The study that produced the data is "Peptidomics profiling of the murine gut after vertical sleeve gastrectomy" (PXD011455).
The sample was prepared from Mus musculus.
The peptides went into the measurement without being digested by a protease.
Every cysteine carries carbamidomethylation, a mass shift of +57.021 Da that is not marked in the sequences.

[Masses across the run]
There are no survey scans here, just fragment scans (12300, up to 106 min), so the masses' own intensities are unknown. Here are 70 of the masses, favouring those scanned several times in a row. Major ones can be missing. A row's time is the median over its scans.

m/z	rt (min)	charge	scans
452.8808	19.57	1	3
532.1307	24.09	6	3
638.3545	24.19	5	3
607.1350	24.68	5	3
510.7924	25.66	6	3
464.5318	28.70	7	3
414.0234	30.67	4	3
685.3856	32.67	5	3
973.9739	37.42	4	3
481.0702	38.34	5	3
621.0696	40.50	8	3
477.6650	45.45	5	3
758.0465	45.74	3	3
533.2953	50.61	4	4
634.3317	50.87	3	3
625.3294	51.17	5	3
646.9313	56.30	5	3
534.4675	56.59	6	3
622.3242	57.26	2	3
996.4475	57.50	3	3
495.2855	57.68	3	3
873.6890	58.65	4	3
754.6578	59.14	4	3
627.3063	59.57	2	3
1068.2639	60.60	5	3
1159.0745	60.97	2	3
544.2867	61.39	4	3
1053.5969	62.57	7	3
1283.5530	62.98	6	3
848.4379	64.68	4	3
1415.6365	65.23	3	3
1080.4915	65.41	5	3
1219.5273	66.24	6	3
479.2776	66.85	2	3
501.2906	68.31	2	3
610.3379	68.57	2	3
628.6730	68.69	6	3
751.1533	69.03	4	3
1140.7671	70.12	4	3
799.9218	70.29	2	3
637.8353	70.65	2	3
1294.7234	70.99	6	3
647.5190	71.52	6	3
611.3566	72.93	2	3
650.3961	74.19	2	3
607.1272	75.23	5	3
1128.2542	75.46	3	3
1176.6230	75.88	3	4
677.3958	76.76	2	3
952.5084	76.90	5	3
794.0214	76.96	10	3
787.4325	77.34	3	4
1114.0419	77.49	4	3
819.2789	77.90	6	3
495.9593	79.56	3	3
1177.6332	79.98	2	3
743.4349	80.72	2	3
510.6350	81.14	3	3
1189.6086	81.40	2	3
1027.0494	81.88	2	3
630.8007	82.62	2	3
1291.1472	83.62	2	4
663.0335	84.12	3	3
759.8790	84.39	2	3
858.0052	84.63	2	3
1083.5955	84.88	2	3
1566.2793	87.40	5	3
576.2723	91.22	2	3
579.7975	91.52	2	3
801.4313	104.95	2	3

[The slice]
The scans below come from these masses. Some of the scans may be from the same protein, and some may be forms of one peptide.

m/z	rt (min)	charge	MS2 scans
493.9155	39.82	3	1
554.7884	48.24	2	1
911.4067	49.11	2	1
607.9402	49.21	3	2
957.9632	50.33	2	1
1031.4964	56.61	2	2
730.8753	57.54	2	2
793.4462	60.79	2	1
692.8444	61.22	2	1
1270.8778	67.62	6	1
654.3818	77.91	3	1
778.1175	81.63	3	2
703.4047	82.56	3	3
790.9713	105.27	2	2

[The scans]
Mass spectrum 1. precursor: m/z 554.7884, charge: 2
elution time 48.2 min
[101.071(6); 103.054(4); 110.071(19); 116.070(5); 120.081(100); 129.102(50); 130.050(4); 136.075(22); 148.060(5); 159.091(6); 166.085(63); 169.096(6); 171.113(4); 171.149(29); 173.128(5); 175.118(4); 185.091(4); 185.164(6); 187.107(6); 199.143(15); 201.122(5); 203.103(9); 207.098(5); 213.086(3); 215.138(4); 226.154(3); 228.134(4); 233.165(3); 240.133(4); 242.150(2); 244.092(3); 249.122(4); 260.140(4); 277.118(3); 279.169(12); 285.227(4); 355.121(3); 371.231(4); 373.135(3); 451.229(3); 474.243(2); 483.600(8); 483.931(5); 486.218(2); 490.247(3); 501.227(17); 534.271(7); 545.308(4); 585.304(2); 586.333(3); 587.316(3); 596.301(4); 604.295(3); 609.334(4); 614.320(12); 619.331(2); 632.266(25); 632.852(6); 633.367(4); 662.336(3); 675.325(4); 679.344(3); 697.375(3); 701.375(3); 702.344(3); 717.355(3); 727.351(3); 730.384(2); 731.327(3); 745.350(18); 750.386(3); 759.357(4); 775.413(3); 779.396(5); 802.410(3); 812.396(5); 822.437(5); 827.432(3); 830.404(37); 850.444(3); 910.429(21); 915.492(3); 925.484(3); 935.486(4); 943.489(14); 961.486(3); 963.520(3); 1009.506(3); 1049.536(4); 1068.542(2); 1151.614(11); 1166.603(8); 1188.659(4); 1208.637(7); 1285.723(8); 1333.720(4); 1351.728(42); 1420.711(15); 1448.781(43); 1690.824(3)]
First choice: VVMKEDGALF, 99%
From: RIKEN cDNA 5430402E10 gene (5430402E10Rik, Q9D3N5)
Fragment assignments:
120.08 → imm. F
166.09 → y1
830.40 → b8
171.15 → a2
910.43 → y8
199.14 → b2
943.49 → b9
279.17 → y2
779.40 → y7
812.40 → b8-H2O
915.49 → a9
587.32 → b5
1009.51 → y9
802.41 → a8
702.34 → b6
373.14 → EDGA internal
925.48 → b9-H2O
244.09 → DGA internal
242.15 → GAL internal

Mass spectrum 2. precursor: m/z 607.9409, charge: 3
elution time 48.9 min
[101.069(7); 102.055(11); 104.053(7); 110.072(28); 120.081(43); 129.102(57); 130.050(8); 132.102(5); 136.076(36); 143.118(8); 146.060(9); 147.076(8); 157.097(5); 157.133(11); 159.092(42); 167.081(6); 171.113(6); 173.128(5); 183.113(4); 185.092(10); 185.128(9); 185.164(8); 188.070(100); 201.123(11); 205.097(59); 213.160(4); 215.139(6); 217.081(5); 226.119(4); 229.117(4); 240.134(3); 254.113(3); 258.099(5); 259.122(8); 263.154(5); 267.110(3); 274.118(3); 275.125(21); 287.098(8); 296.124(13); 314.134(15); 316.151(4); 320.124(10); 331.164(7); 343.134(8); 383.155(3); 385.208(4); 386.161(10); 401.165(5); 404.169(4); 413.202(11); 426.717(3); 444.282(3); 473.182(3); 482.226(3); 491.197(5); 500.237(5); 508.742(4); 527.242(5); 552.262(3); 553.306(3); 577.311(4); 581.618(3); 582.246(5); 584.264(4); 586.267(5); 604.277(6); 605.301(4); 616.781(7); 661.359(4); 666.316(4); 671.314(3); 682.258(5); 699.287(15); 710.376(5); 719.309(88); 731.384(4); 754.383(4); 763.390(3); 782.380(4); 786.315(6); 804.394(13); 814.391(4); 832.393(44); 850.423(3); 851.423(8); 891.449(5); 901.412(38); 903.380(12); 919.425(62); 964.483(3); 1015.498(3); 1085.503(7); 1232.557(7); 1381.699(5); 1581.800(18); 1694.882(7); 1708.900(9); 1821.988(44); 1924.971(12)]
First choice: HHESLDISPSEVNGDW, 99%
From: RIKEN cDNA 5430402E10 gene (5430402E10Rik, Q9D3N5)
Fragment assignments:
719.31 → b6
919.43 → b8
205.10 → y1
832.39 → b7
159.09 → imm. W
901.41 → b8-H2O
110.07 → imm. H
275.13 → b2
314.13 → PSE internal
296.12 → PSE-H2O internal
804.39 → a7
903.38 → y8
413.20 → DISP internal
102.06 → imm. E
320.12 → y2
386.16 → b3-H2O
287.10 → NGD internal
1232.56 → b11
616.78 → b11(2+)
1085.50 → b10-H2O
604.28 → b5
586.27 → b5-H2O
491.20 → b4
401.17 → SPSE internal
527.24 → PSEVN internal
385.21 → ISPS internal
404.17 → b3
666.32 → b12(2+)
316.15 → SLD internal
508.74 → b9(2+)
584.26 → PSEVNG internal
814.39 → b7-H2O
473.18 → b4-H2O
552.26 → b10(2+)

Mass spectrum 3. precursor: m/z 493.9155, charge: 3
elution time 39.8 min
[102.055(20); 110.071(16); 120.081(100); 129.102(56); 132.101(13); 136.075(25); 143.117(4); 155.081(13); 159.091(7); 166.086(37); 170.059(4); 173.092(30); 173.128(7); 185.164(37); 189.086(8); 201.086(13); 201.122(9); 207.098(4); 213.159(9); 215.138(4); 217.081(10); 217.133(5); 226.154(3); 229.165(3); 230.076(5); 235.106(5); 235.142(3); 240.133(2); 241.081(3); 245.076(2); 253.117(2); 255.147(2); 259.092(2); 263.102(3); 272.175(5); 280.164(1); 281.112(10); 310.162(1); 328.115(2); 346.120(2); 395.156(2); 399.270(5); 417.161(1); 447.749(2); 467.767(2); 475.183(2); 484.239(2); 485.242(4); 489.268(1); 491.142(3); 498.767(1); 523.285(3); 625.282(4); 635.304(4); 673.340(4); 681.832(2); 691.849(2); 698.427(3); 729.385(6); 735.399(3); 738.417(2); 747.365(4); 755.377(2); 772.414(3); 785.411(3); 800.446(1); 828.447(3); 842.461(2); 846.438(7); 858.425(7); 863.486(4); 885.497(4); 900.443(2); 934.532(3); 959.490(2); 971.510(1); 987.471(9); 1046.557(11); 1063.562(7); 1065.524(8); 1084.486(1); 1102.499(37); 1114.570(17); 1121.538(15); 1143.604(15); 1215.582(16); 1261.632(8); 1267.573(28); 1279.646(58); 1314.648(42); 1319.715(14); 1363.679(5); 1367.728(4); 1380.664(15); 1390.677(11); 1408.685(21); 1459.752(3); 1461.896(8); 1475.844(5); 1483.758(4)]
First choice: AESEEAKKVINDF, 99%
From: Alpha-1-antitrypsin 1-4 (Serpina1d, Q00897) (or a close relative)
Fragment assignments:
120.08 → imm. F
1279.65 → y11
1314.65 → b12
166.09 → y1
173.09 → a2
1408.69 → y12
102.06 → imm. E
201.09 → b2
1046.56 → y9-NH3
1390.68 → y12-H2O
281.11 → y2
1261.63 → y11-H2O
1063.56 → y9
863.49 → y7
735.40 → y6
934.53 → y8
263.10 → y2-H2O
523.29 → y9-H2O(2+)
395.16 → y3
467.77 → y8(2+)
417.16 → b4

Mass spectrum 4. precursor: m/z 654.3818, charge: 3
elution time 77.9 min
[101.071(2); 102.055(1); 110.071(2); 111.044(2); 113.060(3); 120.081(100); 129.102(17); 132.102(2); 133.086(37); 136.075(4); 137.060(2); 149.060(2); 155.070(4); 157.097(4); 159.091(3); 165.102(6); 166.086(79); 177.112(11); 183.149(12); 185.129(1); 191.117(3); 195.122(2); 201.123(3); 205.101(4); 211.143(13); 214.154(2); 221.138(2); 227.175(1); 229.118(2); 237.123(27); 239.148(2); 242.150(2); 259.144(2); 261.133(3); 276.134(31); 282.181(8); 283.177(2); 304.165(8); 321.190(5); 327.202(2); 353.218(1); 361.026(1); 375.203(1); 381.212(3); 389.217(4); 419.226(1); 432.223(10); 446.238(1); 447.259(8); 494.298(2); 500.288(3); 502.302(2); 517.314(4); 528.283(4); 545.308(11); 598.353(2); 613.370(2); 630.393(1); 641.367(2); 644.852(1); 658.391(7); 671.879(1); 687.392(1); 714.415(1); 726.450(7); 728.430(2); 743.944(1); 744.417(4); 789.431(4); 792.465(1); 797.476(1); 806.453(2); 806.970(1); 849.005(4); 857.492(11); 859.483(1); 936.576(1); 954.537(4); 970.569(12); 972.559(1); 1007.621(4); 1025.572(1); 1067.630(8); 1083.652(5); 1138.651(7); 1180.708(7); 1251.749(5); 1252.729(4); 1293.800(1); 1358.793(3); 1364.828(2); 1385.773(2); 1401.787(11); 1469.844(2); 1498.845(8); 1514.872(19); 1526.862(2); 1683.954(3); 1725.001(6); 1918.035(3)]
First choice: GVFQILMKNKELIPLAF, 99%
From: Normal mucosa of esophagus-specific gene 1 protein (Nmes1, Q810Q5)
Fragment assignments:
120.08 → imm. F
166.09 → y1
276.13 → FQ internal
237.12 → y2
1514.87 → b13
129.10 → a2
211.14 → IP internal
183.15 → IP-CO internal
1401.79 → b12
545.31 → b5
432.22 → b4
447.26 → y4
282.18 → PLA internal
304.17 → b3
658.39 → b6
1725.00 → b15
789.43 → b7
389.22 → FQI internal
517.31 → a5
157.10 → b2
528.28 → b5-NH3
101.07 → imm. Q
242.15 → QI internal
214.15 → QI-CO internal
502.30 → FQIL internal
641.37 → b6-NH3
644.85 → b11(2+)
375.20 → VFQ internal
227.18 → IL internal
630.39 → a6
102.06 → imm. E
185.13 → LA internal

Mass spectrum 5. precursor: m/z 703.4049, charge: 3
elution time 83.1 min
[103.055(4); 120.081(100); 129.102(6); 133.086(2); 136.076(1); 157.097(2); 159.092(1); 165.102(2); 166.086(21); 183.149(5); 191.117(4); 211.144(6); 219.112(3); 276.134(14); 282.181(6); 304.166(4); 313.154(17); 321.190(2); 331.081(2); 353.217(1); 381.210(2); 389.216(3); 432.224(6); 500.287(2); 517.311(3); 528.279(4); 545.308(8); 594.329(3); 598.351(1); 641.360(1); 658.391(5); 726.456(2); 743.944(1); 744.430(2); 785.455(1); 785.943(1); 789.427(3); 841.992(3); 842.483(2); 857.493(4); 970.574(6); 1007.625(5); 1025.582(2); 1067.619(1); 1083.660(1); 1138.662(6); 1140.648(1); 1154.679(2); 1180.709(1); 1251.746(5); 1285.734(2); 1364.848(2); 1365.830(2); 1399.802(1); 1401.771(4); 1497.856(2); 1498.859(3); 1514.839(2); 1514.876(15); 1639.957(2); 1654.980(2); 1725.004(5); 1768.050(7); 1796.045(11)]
Relative to scan 4, the neutral mass is about 147.07 Da heavier. Shared peaks include that scan's b3, b4, b5, b6, b7, b13, b15 and y1. Moved by the same mass: that scan's y4 to 594.33 (y5 here).
First choice: GVFQILMKNKELIPLAFF, 99%
From: Normal mucosa of esophagus-specific gene 1 protein (Nmes1, Q810Q5)
Fragment assignments:
120.08 → imm. F
166.09 → y1
313.15 → y2
1514.88 → b13
276.13 → FQ internal
1796.05 → b16
545.31 → b5
1768.05 → a16
432.22 → b4
129.10 → a2
282.18 → PLA internal
211.14 → IP internal
658.39 → b6
183.15 → IP-CO internal
1725.00 → b15
191.12 → AF-CO internal
304.17 → b3
528.28 → b5-NH3
789.43 → b7
517.31 → a5
219.11 → AF internal
1498.86 → b13-NH3+i
594.33 → y5
389.22 → FQI internal
157.10 → b2
1497.86 → b13-NH3
641.36 → b6-NH3

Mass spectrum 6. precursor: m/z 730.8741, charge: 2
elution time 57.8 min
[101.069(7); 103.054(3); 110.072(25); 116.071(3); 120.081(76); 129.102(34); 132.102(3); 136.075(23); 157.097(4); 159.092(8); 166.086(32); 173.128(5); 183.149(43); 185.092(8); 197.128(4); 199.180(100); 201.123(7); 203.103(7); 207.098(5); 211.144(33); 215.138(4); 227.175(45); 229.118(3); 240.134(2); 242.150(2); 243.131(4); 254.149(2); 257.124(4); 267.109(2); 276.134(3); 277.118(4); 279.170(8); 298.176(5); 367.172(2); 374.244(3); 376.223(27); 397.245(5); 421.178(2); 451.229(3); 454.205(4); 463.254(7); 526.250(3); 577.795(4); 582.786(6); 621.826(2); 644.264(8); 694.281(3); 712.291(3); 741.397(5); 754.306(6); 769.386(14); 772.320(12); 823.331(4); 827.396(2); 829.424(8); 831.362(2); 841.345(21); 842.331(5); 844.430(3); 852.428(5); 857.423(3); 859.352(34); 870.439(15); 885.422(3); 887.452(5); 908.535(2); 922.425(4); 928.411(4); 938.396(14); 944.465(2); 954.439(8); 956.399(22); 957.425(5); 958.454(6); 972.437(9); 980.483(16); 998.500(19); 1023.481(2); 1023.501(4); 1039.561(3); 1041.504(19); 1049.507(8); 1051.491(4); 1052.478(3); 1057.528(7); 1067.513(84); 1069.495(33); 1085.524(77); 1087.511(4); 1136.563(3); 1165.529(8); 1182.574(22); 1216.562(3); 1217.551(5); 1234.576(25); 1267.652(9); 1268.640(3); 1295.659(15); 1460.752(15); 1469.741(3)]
First choice: IIFEEHTQSPIF, 50%; else IIFEEHTQSPLF, 50%
Mass alone cannot separate the I and L versions.
From: Alpha-1-antitrypsin 1-4 (Serpina1d, Q00897) (or a close relative)
Fragment assignments for the leading candidate:
199.18 → a2
1067.51 → b9-H2O
1085.52 → b9
120.08 → imm. F
227.18 → b2
183.15 → PI-CO internal
211.14 → PI internal
1069.50 → y9-H2O
166.09 → y1
376.22 → y3
110.07 → imm. H
1234.58 → y10
1182.57 → b10
998.50 → b8
980.48 → b8-H2O
870.44 → b7
1295.66 → b11
769.39 → b6
279.17 → y2
185.09 → SP internal
829.42 → y7
1057.53 → a9
101.07 → imm. Q
463.25 → y4
958.45 → y8
582.79 → b10-H2O(2+)
298.18 → SPI internal
1217.55 → y10-NH3
741.40 → a6
852.43 → b7-H2O
454.21 → HTQS internal
1087.51 → y9
277.12 → FE internal
157.10 → SP-CO internal
1216.56 → y10-H2O
374.24 → b3
367.17 → HTQ internal
267.11 → EH internal

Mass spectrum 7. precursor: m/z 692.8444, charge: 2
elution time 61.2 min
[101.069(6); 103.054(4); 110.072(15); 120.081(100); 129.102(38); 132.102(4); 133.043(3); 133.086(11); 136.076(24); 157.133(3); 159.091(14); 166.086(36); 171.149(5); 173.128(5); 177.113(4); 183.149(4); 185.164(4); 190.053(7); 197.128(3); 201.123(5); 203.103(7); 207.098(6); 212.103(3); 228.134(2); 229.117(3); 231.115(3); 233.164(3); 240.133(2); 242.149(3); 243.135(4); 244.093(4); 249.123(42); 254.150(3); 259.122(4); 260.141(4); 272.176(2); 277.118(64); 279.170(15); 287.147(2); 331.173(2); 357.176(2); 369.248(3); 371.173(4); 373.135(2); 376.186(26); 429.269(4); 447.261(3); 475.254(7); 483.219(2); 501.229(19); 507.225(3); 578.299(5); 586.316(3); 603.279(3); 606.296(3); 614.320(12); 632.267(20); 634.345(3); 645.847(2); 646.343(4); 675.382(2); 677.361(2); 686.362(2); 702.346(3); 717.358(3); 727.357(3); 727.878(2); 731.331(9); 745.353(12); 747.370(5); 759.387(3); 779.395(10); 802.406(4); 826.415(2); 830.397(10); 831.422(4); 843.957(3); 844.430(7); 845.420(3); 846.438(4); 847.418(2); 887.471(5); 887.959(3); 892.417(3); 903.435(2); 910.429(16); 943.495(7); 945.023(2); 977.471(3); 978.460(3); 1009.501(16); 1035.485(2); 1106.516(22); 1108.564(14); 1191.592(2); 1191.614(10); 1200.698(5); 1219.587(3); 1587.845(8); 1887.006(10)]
Against scan 1, the neutral mass is about 276.11 Da heavier. Shared peaks include that scan's y1, y2, y7, y8 and y9. Shifted by that mass: scan 1's b2 to 475.25 (b4 here), b6 to 978.46 (b8 here), b8 to 1106.52 (b10 here), b9 to 1219.59 (b11 here).
First choice: FEVVMKEDGALF, 99%
From: RIKEN cDNA 5430402E10 gene (5430402E10Rik, Q9D3N5)
Fragment assignments:
120.08 → imm. F
277.12 → b2
249.12 → a2
166.09 → y1
376.19 → b3
1106.52 → b10
910.43 → y8
1009.50 → y9
279.17 → y2
1108.56 → y10
779.40 → y7
1191.61 → a11
475.25 → b4
578.30 → a5
201.12 → EV-CO internal
244.09 → DGA internal
260.14 → MK internal
978.46 → b8
447.26 → a4
717.36 → b6-NH3
845.42 → b7-H2O
242.15 → GAL internal
606.30 → b5
1219.59 → b11
229.12 → EV internal
892.42 → y8-H2O
231.12 → VM internal
373.14 → EDGA internal
1035.49 → b9
357.18 → DGAL internal

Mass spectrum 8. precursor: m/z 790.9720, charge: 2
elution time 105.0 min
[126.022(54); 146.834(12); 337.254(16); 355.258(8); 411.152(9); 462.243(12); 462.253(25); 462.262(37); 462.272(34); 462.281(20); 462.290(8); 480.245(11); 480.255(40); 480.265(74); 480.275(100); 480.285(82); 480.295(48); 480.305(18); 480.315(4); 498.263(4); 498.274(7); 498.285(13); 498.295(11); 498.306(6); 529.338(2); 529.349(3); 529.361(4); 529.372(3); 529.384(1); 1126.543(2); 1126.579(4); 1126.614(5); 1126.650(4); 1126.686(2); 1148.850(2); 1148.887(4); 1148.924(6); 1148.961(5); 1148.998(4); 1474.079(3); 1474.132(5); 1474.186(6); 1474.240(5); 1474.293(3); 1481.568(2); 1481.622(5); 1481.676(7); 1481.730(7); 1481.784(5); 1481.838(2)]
First choice: no peptide assigned

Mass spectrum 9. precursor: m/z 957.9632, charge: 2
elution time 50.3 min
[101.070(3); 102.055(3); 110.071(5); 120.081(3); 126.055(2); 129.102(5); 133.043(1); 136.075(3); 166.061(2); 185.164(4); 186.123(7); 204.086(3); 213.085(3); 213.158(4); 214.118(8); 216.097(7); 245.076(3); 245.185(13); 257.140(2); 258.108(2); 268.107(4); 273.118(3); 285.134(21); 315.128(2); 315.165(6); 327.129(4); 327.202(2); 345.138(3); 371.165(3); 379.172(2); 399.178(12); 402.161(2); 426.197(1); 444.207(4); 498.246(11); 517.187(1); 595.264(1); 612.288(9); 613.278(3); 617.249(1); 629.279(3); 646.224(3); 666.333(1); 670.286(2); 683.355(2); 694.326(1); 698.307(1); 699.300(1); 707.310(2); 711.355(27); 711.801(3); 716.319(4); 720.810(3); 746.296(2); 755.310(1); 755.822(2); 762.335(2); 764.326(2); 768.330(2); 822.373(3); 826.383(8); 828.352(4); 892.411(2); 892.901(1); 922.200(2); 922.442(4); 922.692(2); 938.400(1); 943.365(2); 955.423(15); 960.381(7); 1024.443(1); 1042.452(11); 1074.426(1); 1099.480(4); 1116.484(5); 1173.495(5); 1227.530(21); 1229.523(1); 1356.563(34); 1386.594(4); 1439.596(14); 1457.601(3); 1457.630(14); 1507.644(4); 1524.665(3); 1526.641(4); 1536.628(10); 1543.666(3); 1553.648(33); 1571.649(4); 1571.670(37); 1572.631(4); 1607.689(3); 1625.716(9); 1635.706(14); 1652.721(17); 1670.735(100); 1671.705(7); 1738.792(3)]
First choice: FHNVNVDESGQETNVIL, 99%
From: RIKEN cDNA 5430402E10 gene (5430402E10Rik, Q9D3N5)
Fragment assignments:
1670.74 → b15
1571.67 → b14
1356.56 → b12
1553.65 → b14-H2O
711.36 → b6
285.13 → b2
1227.53 → b11
1652.72 → b15-H2O
955.42 → b8
1457.63 → b13
1439.60 → b13-H2O
245.19 → y2
399.18 → b3
1042.45 → b9
498.25 → b4
612.29 → b5
826.38 → b7
214.12 → NV internal
186.12 → NV-CO internal
216.10 → TN internal
315.17 → TNV internal
110.07 → imm. H
1099.48 → b10
185.16 → VI-CO internal
327.13 → ETN-H2O internal
213.16 → VI internal
444.21 → ETNV internal
273.12 → SGQ internal
720.81 → b13-NH3(2+)
120.08 → imm. F
345.14 → ETN internal
1543.67 → a14
245.08 → DE internal
102.06 → imm. E
101.07 → imm. Q
402.16 → ESGQ internal
327.20 → NVI internal
315.13 → GQE internal
258.11 → QE internal
892.41 → b16(2+)
670.29 → b12-NH3(2+)
257.14 → a2
694.33 → b6-NH3
1024.44 → b9-H2O
595.26 → b5-NH3
938.40 → b8-NH3

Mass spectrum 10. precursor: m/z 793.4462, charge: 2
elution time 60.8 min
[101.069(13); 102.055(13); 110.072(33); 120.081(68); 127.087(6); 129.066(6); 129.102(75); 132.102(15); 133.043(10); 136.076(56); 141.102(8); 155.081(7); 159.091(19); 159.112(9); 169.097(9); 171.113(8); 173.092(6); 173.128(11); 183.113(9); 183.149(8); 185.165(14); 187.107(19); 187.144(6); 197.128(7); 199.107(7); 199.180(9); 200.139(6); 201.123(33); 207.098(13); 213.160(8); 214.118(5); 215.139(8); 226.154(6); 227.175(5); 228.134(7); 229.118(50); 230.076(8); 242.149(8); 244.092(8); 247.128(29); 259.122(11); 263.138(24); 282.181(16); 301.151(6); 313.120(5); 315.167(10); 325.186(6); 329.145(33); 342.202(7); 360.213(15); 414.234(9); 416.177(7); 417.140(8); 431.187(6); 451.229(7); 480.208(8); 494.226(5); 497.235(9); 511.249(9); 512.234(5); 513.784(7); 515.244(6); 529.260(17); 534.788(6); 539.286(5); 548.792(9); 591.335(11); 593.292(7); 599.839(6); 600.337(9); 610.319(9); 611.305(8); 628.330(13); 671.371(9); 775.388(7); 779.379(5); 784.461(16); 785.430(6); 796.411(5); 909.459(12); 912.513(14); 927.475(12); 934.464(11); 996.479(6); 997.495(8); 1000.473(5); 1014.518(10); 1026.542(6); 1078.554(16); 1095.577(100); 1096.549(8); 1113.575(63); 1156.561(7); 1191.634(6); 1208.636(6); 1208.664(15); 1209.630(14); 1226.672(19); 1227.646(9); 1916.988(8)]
First choice: VSINKELQNSIIDL, 99%
From: Kidney androgen-regulated protein (Kap, P61110)
Fragment assignments:
1095.58 → b10-H2O
229.12 → y2-H2O
247.13 → y2
187.11 → b2
1226.67 → b11
282.18 → b3-H2O
784.46 → b7
1208.66 → b11-H2O
360.21 → y3
132.10 → y1
912.51 → b8
101.07 → imm. Q
102.06 → imm. E
315.17 → SIN internal
671.37 → b6
414.23 → b4
169.10 → b2-H2O
159.11 → a2
513.78 → b9(2+)
342.20 → y3-H2O

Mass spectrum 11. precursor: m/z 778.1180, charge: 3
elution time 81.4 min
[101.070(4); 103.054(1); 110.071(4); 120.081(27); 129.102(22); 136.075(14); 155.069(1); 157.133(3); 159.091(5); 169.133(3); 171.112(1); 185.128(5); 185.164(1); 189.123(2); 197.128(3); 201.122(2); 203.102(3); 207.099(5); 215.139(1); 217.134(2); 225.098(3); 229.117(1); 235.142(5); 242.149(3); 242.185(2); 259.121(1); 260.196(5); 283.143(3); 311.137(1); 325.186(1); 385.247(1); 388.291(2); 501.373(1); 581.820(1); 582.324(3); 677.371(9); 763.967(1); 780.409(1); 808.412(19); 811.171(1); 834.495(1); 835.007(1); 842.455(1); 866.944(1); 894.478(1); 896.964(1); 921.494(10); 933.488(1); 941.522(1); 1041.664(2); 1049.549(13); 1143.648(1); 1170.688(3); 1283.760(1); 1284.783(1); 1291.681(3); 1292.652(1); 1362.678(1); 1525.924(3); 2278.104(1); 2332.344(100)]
First choice: (-17.03)-QLRAPGAMLQIEALQEVLKKL, 99%
From: Cocaine- and amphetamine-regulated transcript protein (Cartpt, P56388)
Fragment assignments:
2332.34 → precursor
808.41 → b8
1049.55 → b10
921.49 → b9
677.37 → b7
260.20 → y2
101.07 → imm. Q
197.13 → a2
1291.68 → b12
388.29 → y3
1041.66 → y9
242.19 → y2-H2O
866.94 → b16(2+)
581.82 → b11(2+)
501.37 → y4

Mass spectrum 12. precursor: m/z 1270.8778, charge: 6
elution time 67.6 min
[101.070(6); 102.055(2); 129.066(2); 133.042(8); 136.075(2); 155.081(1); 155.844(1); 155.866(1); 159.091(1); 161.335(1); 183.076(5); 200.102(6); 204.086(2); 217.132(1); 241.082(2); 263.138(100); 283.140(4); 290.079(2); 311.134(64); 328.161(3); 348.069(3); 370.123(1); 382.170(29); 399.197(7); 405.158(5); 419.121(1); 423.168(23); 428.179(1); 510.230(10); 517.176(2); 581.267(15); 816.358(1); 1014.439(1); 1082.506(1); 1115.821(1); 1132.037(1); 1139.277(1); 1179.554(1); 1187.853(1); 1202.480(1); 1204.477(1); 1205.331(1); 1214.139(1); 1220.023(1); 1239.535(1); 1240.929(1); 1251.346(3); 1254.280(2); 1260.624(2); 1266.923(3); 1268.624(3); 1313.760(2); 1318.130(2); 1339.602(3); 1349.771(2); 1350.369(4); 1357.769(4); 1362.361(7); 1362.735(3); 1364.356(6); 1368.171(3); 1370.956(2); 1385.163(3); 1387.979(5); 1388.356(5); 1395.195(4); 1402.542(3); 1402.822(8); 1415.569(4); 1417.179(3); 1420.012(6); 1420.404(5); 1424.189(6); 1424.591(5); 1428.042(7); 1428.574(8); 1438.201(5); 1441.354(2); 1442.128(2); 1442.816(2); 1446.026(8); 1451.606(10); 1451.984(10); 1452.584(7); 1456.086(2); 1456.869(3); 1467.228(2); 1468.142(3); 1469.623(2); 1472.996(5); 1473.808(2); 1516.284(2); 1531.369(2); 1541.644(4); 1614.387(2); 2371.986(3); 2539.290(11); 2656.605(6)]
First choice: no peptide assigned

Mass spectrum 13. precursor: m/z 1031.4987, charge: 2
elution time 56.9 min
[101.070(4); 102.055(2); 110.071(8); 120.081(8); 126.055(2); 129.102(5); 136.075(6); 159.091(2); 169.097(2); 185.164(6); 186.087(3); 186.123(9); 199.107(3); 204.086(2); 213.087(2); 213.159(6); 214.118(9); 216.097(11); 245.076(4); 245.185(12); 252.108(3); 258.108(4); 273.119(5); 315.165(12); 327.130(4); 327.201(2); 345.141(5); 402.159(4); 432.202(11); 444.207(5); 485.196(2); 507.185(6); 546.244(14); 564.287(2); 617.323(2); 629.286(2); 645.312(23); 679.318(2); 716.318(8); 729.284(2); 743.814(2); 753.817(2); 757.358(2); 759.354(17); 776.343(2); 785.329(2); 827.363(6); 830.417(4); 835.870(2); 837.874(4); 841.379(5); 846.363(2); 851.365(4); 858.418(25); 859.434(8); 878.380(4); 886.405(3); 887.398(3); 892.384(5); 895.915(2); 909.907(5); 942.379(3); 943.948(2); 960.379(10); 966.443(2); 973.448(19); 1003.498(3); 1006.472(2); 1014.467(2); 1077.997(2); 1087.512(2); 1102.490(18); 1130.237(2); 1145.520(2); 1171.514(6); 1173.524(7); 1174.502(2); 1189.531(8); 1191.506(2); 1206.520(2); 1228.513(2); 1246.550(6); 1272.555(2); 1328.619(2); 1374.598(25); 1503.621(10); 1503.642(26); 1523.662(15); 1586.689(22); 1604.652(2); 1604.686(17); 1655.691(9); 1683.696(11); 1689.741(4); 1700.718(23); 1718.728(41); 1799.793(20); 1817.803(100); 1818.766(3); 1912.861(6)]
Relative to scan 9, the neutral mass is about 147.07 Da heavier. Recurring here: that scan's y2. Moved by the same mass: scan 9's b2 to 432.20 (b3 here), b3 to 546.24 (b4 here), b4 to 645.31 (b5 here), b5 to 759.35 (b6 here), b6 to 858.42 (b7 here).
First choice: FFHNVNVDESGQETNVIL, 99%
From: RIKEN cDNA 5430402E10 gene (5430402E10Rik, Q9D3N5)
Fragment assignments:
1817.80 → b16
1718.73 → b15
1503.64 → b13
858.42 → b7
1374.60 → b12
1700.72 → b15-H2O
645.31 → b5
1586.69 → b14-H2O
1799.79 → b16-H2O
973.45 → b8
1102.49 → b9
759.35 → b6
1604.69 → b14
546.24 → b4
245.19 → y2
315.17 → TNV internal
432.20 → b3
216.10 → TN internal
186.12 → NV-CO internal
214.12 → NV internal
110.07 → imm. H
1189.53 → b10
120.08 → imm. F
1912.86 → b17-H2O
1246.55 → b11
185.16 → VI-CO internal
1171.51 → b10-H2O
213.16 → VI internal
444.21 → ETNV internal
273.12 → SGQ internal
345.14 → ETN internal
327.13 → ETN-H2O internal
851.37 → b15-NH3(2+)
245.08 → DE internal
402.16 → ESGQ internal
258.11 → QE internal
101.07 → imm. Q
186.09 → GQ internal
252.11 → HN internal
102.06 → imm. E
743.81 → b13-NH3(2+)
327.20 → NVI internal

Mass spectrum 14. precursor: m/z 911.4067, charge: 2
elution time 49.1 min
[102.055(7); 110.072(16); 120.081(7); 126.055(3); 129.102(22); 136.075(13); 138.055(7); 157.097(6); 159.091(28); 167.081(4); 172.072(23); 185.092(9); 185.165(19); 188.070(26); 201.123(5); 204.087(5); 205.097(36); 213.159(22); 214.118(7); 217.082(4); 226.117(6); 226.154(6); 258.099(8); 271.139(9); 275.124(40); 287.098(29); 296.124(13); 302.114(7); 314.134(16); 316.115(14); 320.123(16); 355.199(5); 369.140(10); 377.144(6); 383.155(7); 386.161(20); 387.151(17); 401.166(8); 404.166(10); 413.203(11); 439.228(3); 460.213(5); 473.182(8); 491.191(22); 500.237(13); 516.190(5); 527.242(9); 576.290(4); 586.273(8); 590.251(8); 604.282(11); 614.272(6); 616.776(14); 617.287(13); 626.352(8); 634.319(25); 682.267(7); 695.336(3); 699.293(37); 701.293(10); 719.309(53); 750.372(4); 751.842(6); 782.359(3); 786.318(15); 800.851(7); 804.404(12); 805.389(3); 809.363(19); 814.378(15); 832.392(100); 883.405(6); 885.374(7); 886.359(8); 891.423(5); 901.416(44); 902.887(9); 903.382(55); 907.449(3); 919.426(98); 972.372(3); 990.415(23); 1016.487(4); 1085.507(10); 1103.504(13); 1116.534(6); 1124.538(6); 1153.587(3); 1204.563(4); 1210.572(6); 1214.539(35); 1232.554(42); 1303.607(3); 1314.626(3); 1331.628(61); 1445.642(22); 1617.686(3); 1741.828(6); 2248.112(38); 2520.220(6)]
The same neutral mass as scan 2, in a different charge state and at about the same time. Recurring here: that scan's b6, b7, b8, b11, b11(2+), y1, y2 and y8.
First choice: HHESLDISPSEVNGDW, 99%
From: RIKEN cDNA 5430402E10 gene (5430402E10Rik, Q9D3N5)
Fragment assignments:
832.39 → b7
919.43 → b8
1331.63 → b12
903.38 → y8
719.31 → b6
901.42 → b8-H2O
1232.55 → b11
275.12 → b2
205.10 → y1
1214.54 → b11-H2O
287.10 → NGD internal
159.09 → imm. W
172.07 → NG internal
990.42 → y9
491.19 → b4
1445.64 → b13
386.16 → b3-H2O
809.36 → b15(2+)
314.13 → PSE internal
110.07 → imm. H
320.12 → y2
814.38 → b7-H2O
616.78 → b11(2+)
1103.50 → b10
296.12 → PSE-H2O internal
413.20 → DISP internal
604.28 → b5
701.29 → b6-H2O
1085.51 → b10-H2O
404.17 → b3
271.14 → VNG internal
185.09 → SP internal
902.89 → precursor-NH3(2+)
527.24 → PSEVN internal
473.18 → b4-H2O
590.25 → y5
886.36 → y8-NH3
401.17 → SPSE internal
586.27 → b5-H2O
885.37 → y8-H2O
214.12 → VN internal
302.11 → y2-H2O
102.06 → imm. E
800.85 → b15-NH3(2+)
751.84 → b14(2+)
157.10 → SP-CO internal
377.14 → y3
460.21 → b8(2+)
891.42 → a8
201.12 → SL internal
576.29 → a5
217.08 → ES internal
1204.56 → a11
1016.49 → b9
167.08 → SP-H2O internal
1617.69 → b15

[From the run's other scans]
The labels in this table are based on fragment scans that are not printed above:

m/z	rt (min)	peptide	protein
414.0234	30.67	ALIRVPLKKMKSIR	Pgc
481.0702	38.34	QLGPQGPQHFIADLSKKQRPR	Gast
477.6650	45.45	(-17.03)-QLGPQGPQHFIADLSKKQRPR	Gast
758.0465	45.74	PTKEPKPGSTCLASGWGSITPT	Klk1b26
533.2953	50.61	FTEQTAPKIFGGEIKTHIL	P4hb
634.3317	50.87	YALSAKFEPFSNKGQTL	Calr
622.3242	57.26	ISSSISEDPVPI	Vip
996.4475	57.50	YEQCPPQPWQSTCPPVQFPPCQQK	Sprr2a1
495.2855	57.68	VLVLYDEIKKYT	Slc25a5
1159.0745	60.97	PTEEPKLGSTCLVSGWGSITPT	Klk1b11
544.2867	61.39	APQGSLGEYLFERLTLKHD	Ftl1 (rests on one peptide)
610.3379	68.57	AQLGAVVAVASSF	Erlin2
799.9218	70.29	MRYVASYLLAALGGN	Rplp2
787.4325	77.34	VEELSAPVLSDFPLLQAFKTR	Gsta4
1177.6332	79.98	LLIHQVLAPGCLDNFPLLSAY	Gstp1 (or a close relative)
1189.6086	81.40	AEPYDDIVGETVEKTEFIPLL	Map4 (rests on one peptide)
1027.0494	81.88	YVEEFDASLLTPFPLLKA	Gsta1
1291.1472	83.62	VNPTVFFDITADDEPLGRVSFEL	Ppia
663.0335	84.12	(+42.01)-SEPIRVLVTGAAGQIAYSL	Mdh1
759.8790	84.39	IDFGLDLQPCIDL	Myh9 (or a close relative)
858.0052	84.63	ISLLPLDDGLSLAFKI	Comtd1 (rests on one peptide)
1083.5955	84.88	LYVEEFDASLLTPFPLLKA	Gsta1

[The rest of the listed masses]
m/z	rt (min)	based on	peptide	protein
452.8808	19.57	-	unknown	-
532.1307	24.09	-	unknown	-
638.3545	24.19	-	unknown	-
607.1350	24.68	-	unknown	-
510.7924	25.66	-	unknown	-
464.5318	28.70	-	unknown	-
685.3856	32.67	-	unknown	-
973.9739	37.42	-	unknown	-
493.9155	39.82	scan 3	AESEEAKKVINDF	Serpina1d (or a close relative)
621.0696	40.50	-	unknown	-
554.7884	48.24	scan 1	VVMKEDGALF	RIKEN cDNA 5430402E10 gene (Q9D3N5)
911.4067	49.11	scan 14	HHESLDISPSEVNGDW	RIKEN cDNA 5430402E10 gene (Q9D3N5)
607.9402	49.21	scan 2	HHESLDISPSEVNGDW	RIKEN cDNA 5430402E10 gene (Q9D3N5)
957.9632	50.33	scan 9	FHNVNVDESGQETNVIL	RIKEN cDNA 5430402E10 gene (Q9D3N5)
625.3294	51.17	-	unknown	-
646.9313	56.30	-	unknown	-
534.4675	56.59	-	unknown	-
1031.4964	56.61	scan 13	FFHNVNVDESGQETNVIL	RIKEN cDNA 5430402E10 gene (Q9D3N5)
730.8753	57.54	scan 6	IIFEEHTQSPIF (I or L uncertain)	Serpina1d (or a close relative)
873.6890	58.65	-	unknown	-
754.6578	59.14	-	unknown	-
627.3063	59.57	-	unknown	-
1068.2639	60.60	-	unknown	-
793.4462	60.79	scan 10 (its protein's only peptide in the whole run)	VSINKELQNSIIDL	Kap (rests on one peptide)
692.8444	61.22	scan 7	FEVVMKEDGALF	RIKEN cDNA 5430402E10 gene (Q9D3N5)
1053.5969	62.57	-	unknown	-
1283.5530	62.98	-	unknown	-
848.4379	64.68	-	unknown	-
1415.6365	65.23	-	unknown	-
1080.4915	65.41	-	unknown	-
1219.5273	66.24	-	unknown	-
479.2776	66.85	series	probably an ethoxylated polymer, one of a series with steps of C2H4O	-
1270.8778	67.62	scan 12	unknown	-
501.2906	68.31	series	probably an ethoxylated polymer, one of a series with steps of C2H4O	-
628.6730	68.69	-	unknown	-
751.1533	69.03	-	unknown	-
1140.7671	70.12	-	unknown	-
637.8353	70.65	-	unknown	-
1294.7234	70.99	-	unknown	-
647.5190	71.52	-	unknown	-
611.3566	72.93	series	probably an ethoxylated polymer, one of a series with steps of C2H4O	-
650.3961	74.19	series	probably an ethoxylated polymer, one of a series with steps of C2H4O	-
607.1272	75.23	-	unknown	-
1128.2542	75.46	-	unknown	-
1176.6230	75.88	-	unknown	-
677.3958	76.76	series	probably an ethoxylated polymer, one of a series with steps of C2H4O	-
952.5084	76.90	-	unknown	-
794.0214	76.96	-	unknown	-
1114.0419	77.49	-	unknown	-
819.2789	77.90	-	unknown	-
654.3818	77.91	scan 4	GVFQILMKNKELIPLAF	Nmes1
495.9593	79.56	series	probably an ethoxylated polymer, one of a series with steps of C2H4O	-
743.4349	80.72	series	probably an ethoxylated polymer, one of a series with steps of C2H4O	-
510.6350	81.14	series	probably an ethoxylated polymer, one of a series with steps of C2H4O	-
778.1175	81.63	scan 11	(-17.03)-QLRAPGAMLQIEALQEVLKKL	Cartpt
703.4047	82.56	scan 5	GVFQILMKNKELIPLAFF	Nmes1
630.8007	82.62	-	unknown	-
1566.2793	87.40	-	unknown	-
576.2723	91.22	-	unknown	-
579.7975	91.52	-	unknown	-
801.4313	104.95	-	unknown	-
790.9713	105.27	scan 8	unknown	-

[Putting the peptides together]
- Scans 1, 2, 7, 9, 13 and 14: 5 peptides of RIKEN cDNA 5430402E10 gene (5430402E10Rik, Q9D3N5). These scans cover residues 17-32 and 104-132 of its 173 residues.
- Scans 3 and 6: 2 peptides of Alpha-1-antitrypsin 1-4 (Serpina1d, Q00897). These scans cover residues 166-178 and 392-403 of its 413 residues. Each could also come from a close relative.
- Scans 4 and 5: 2 peptides of Normal mucosa of esophagus-specific gene 1 protein (Nmes1, Q810Q5). These scans cover residues 2-19 of its 83 residues.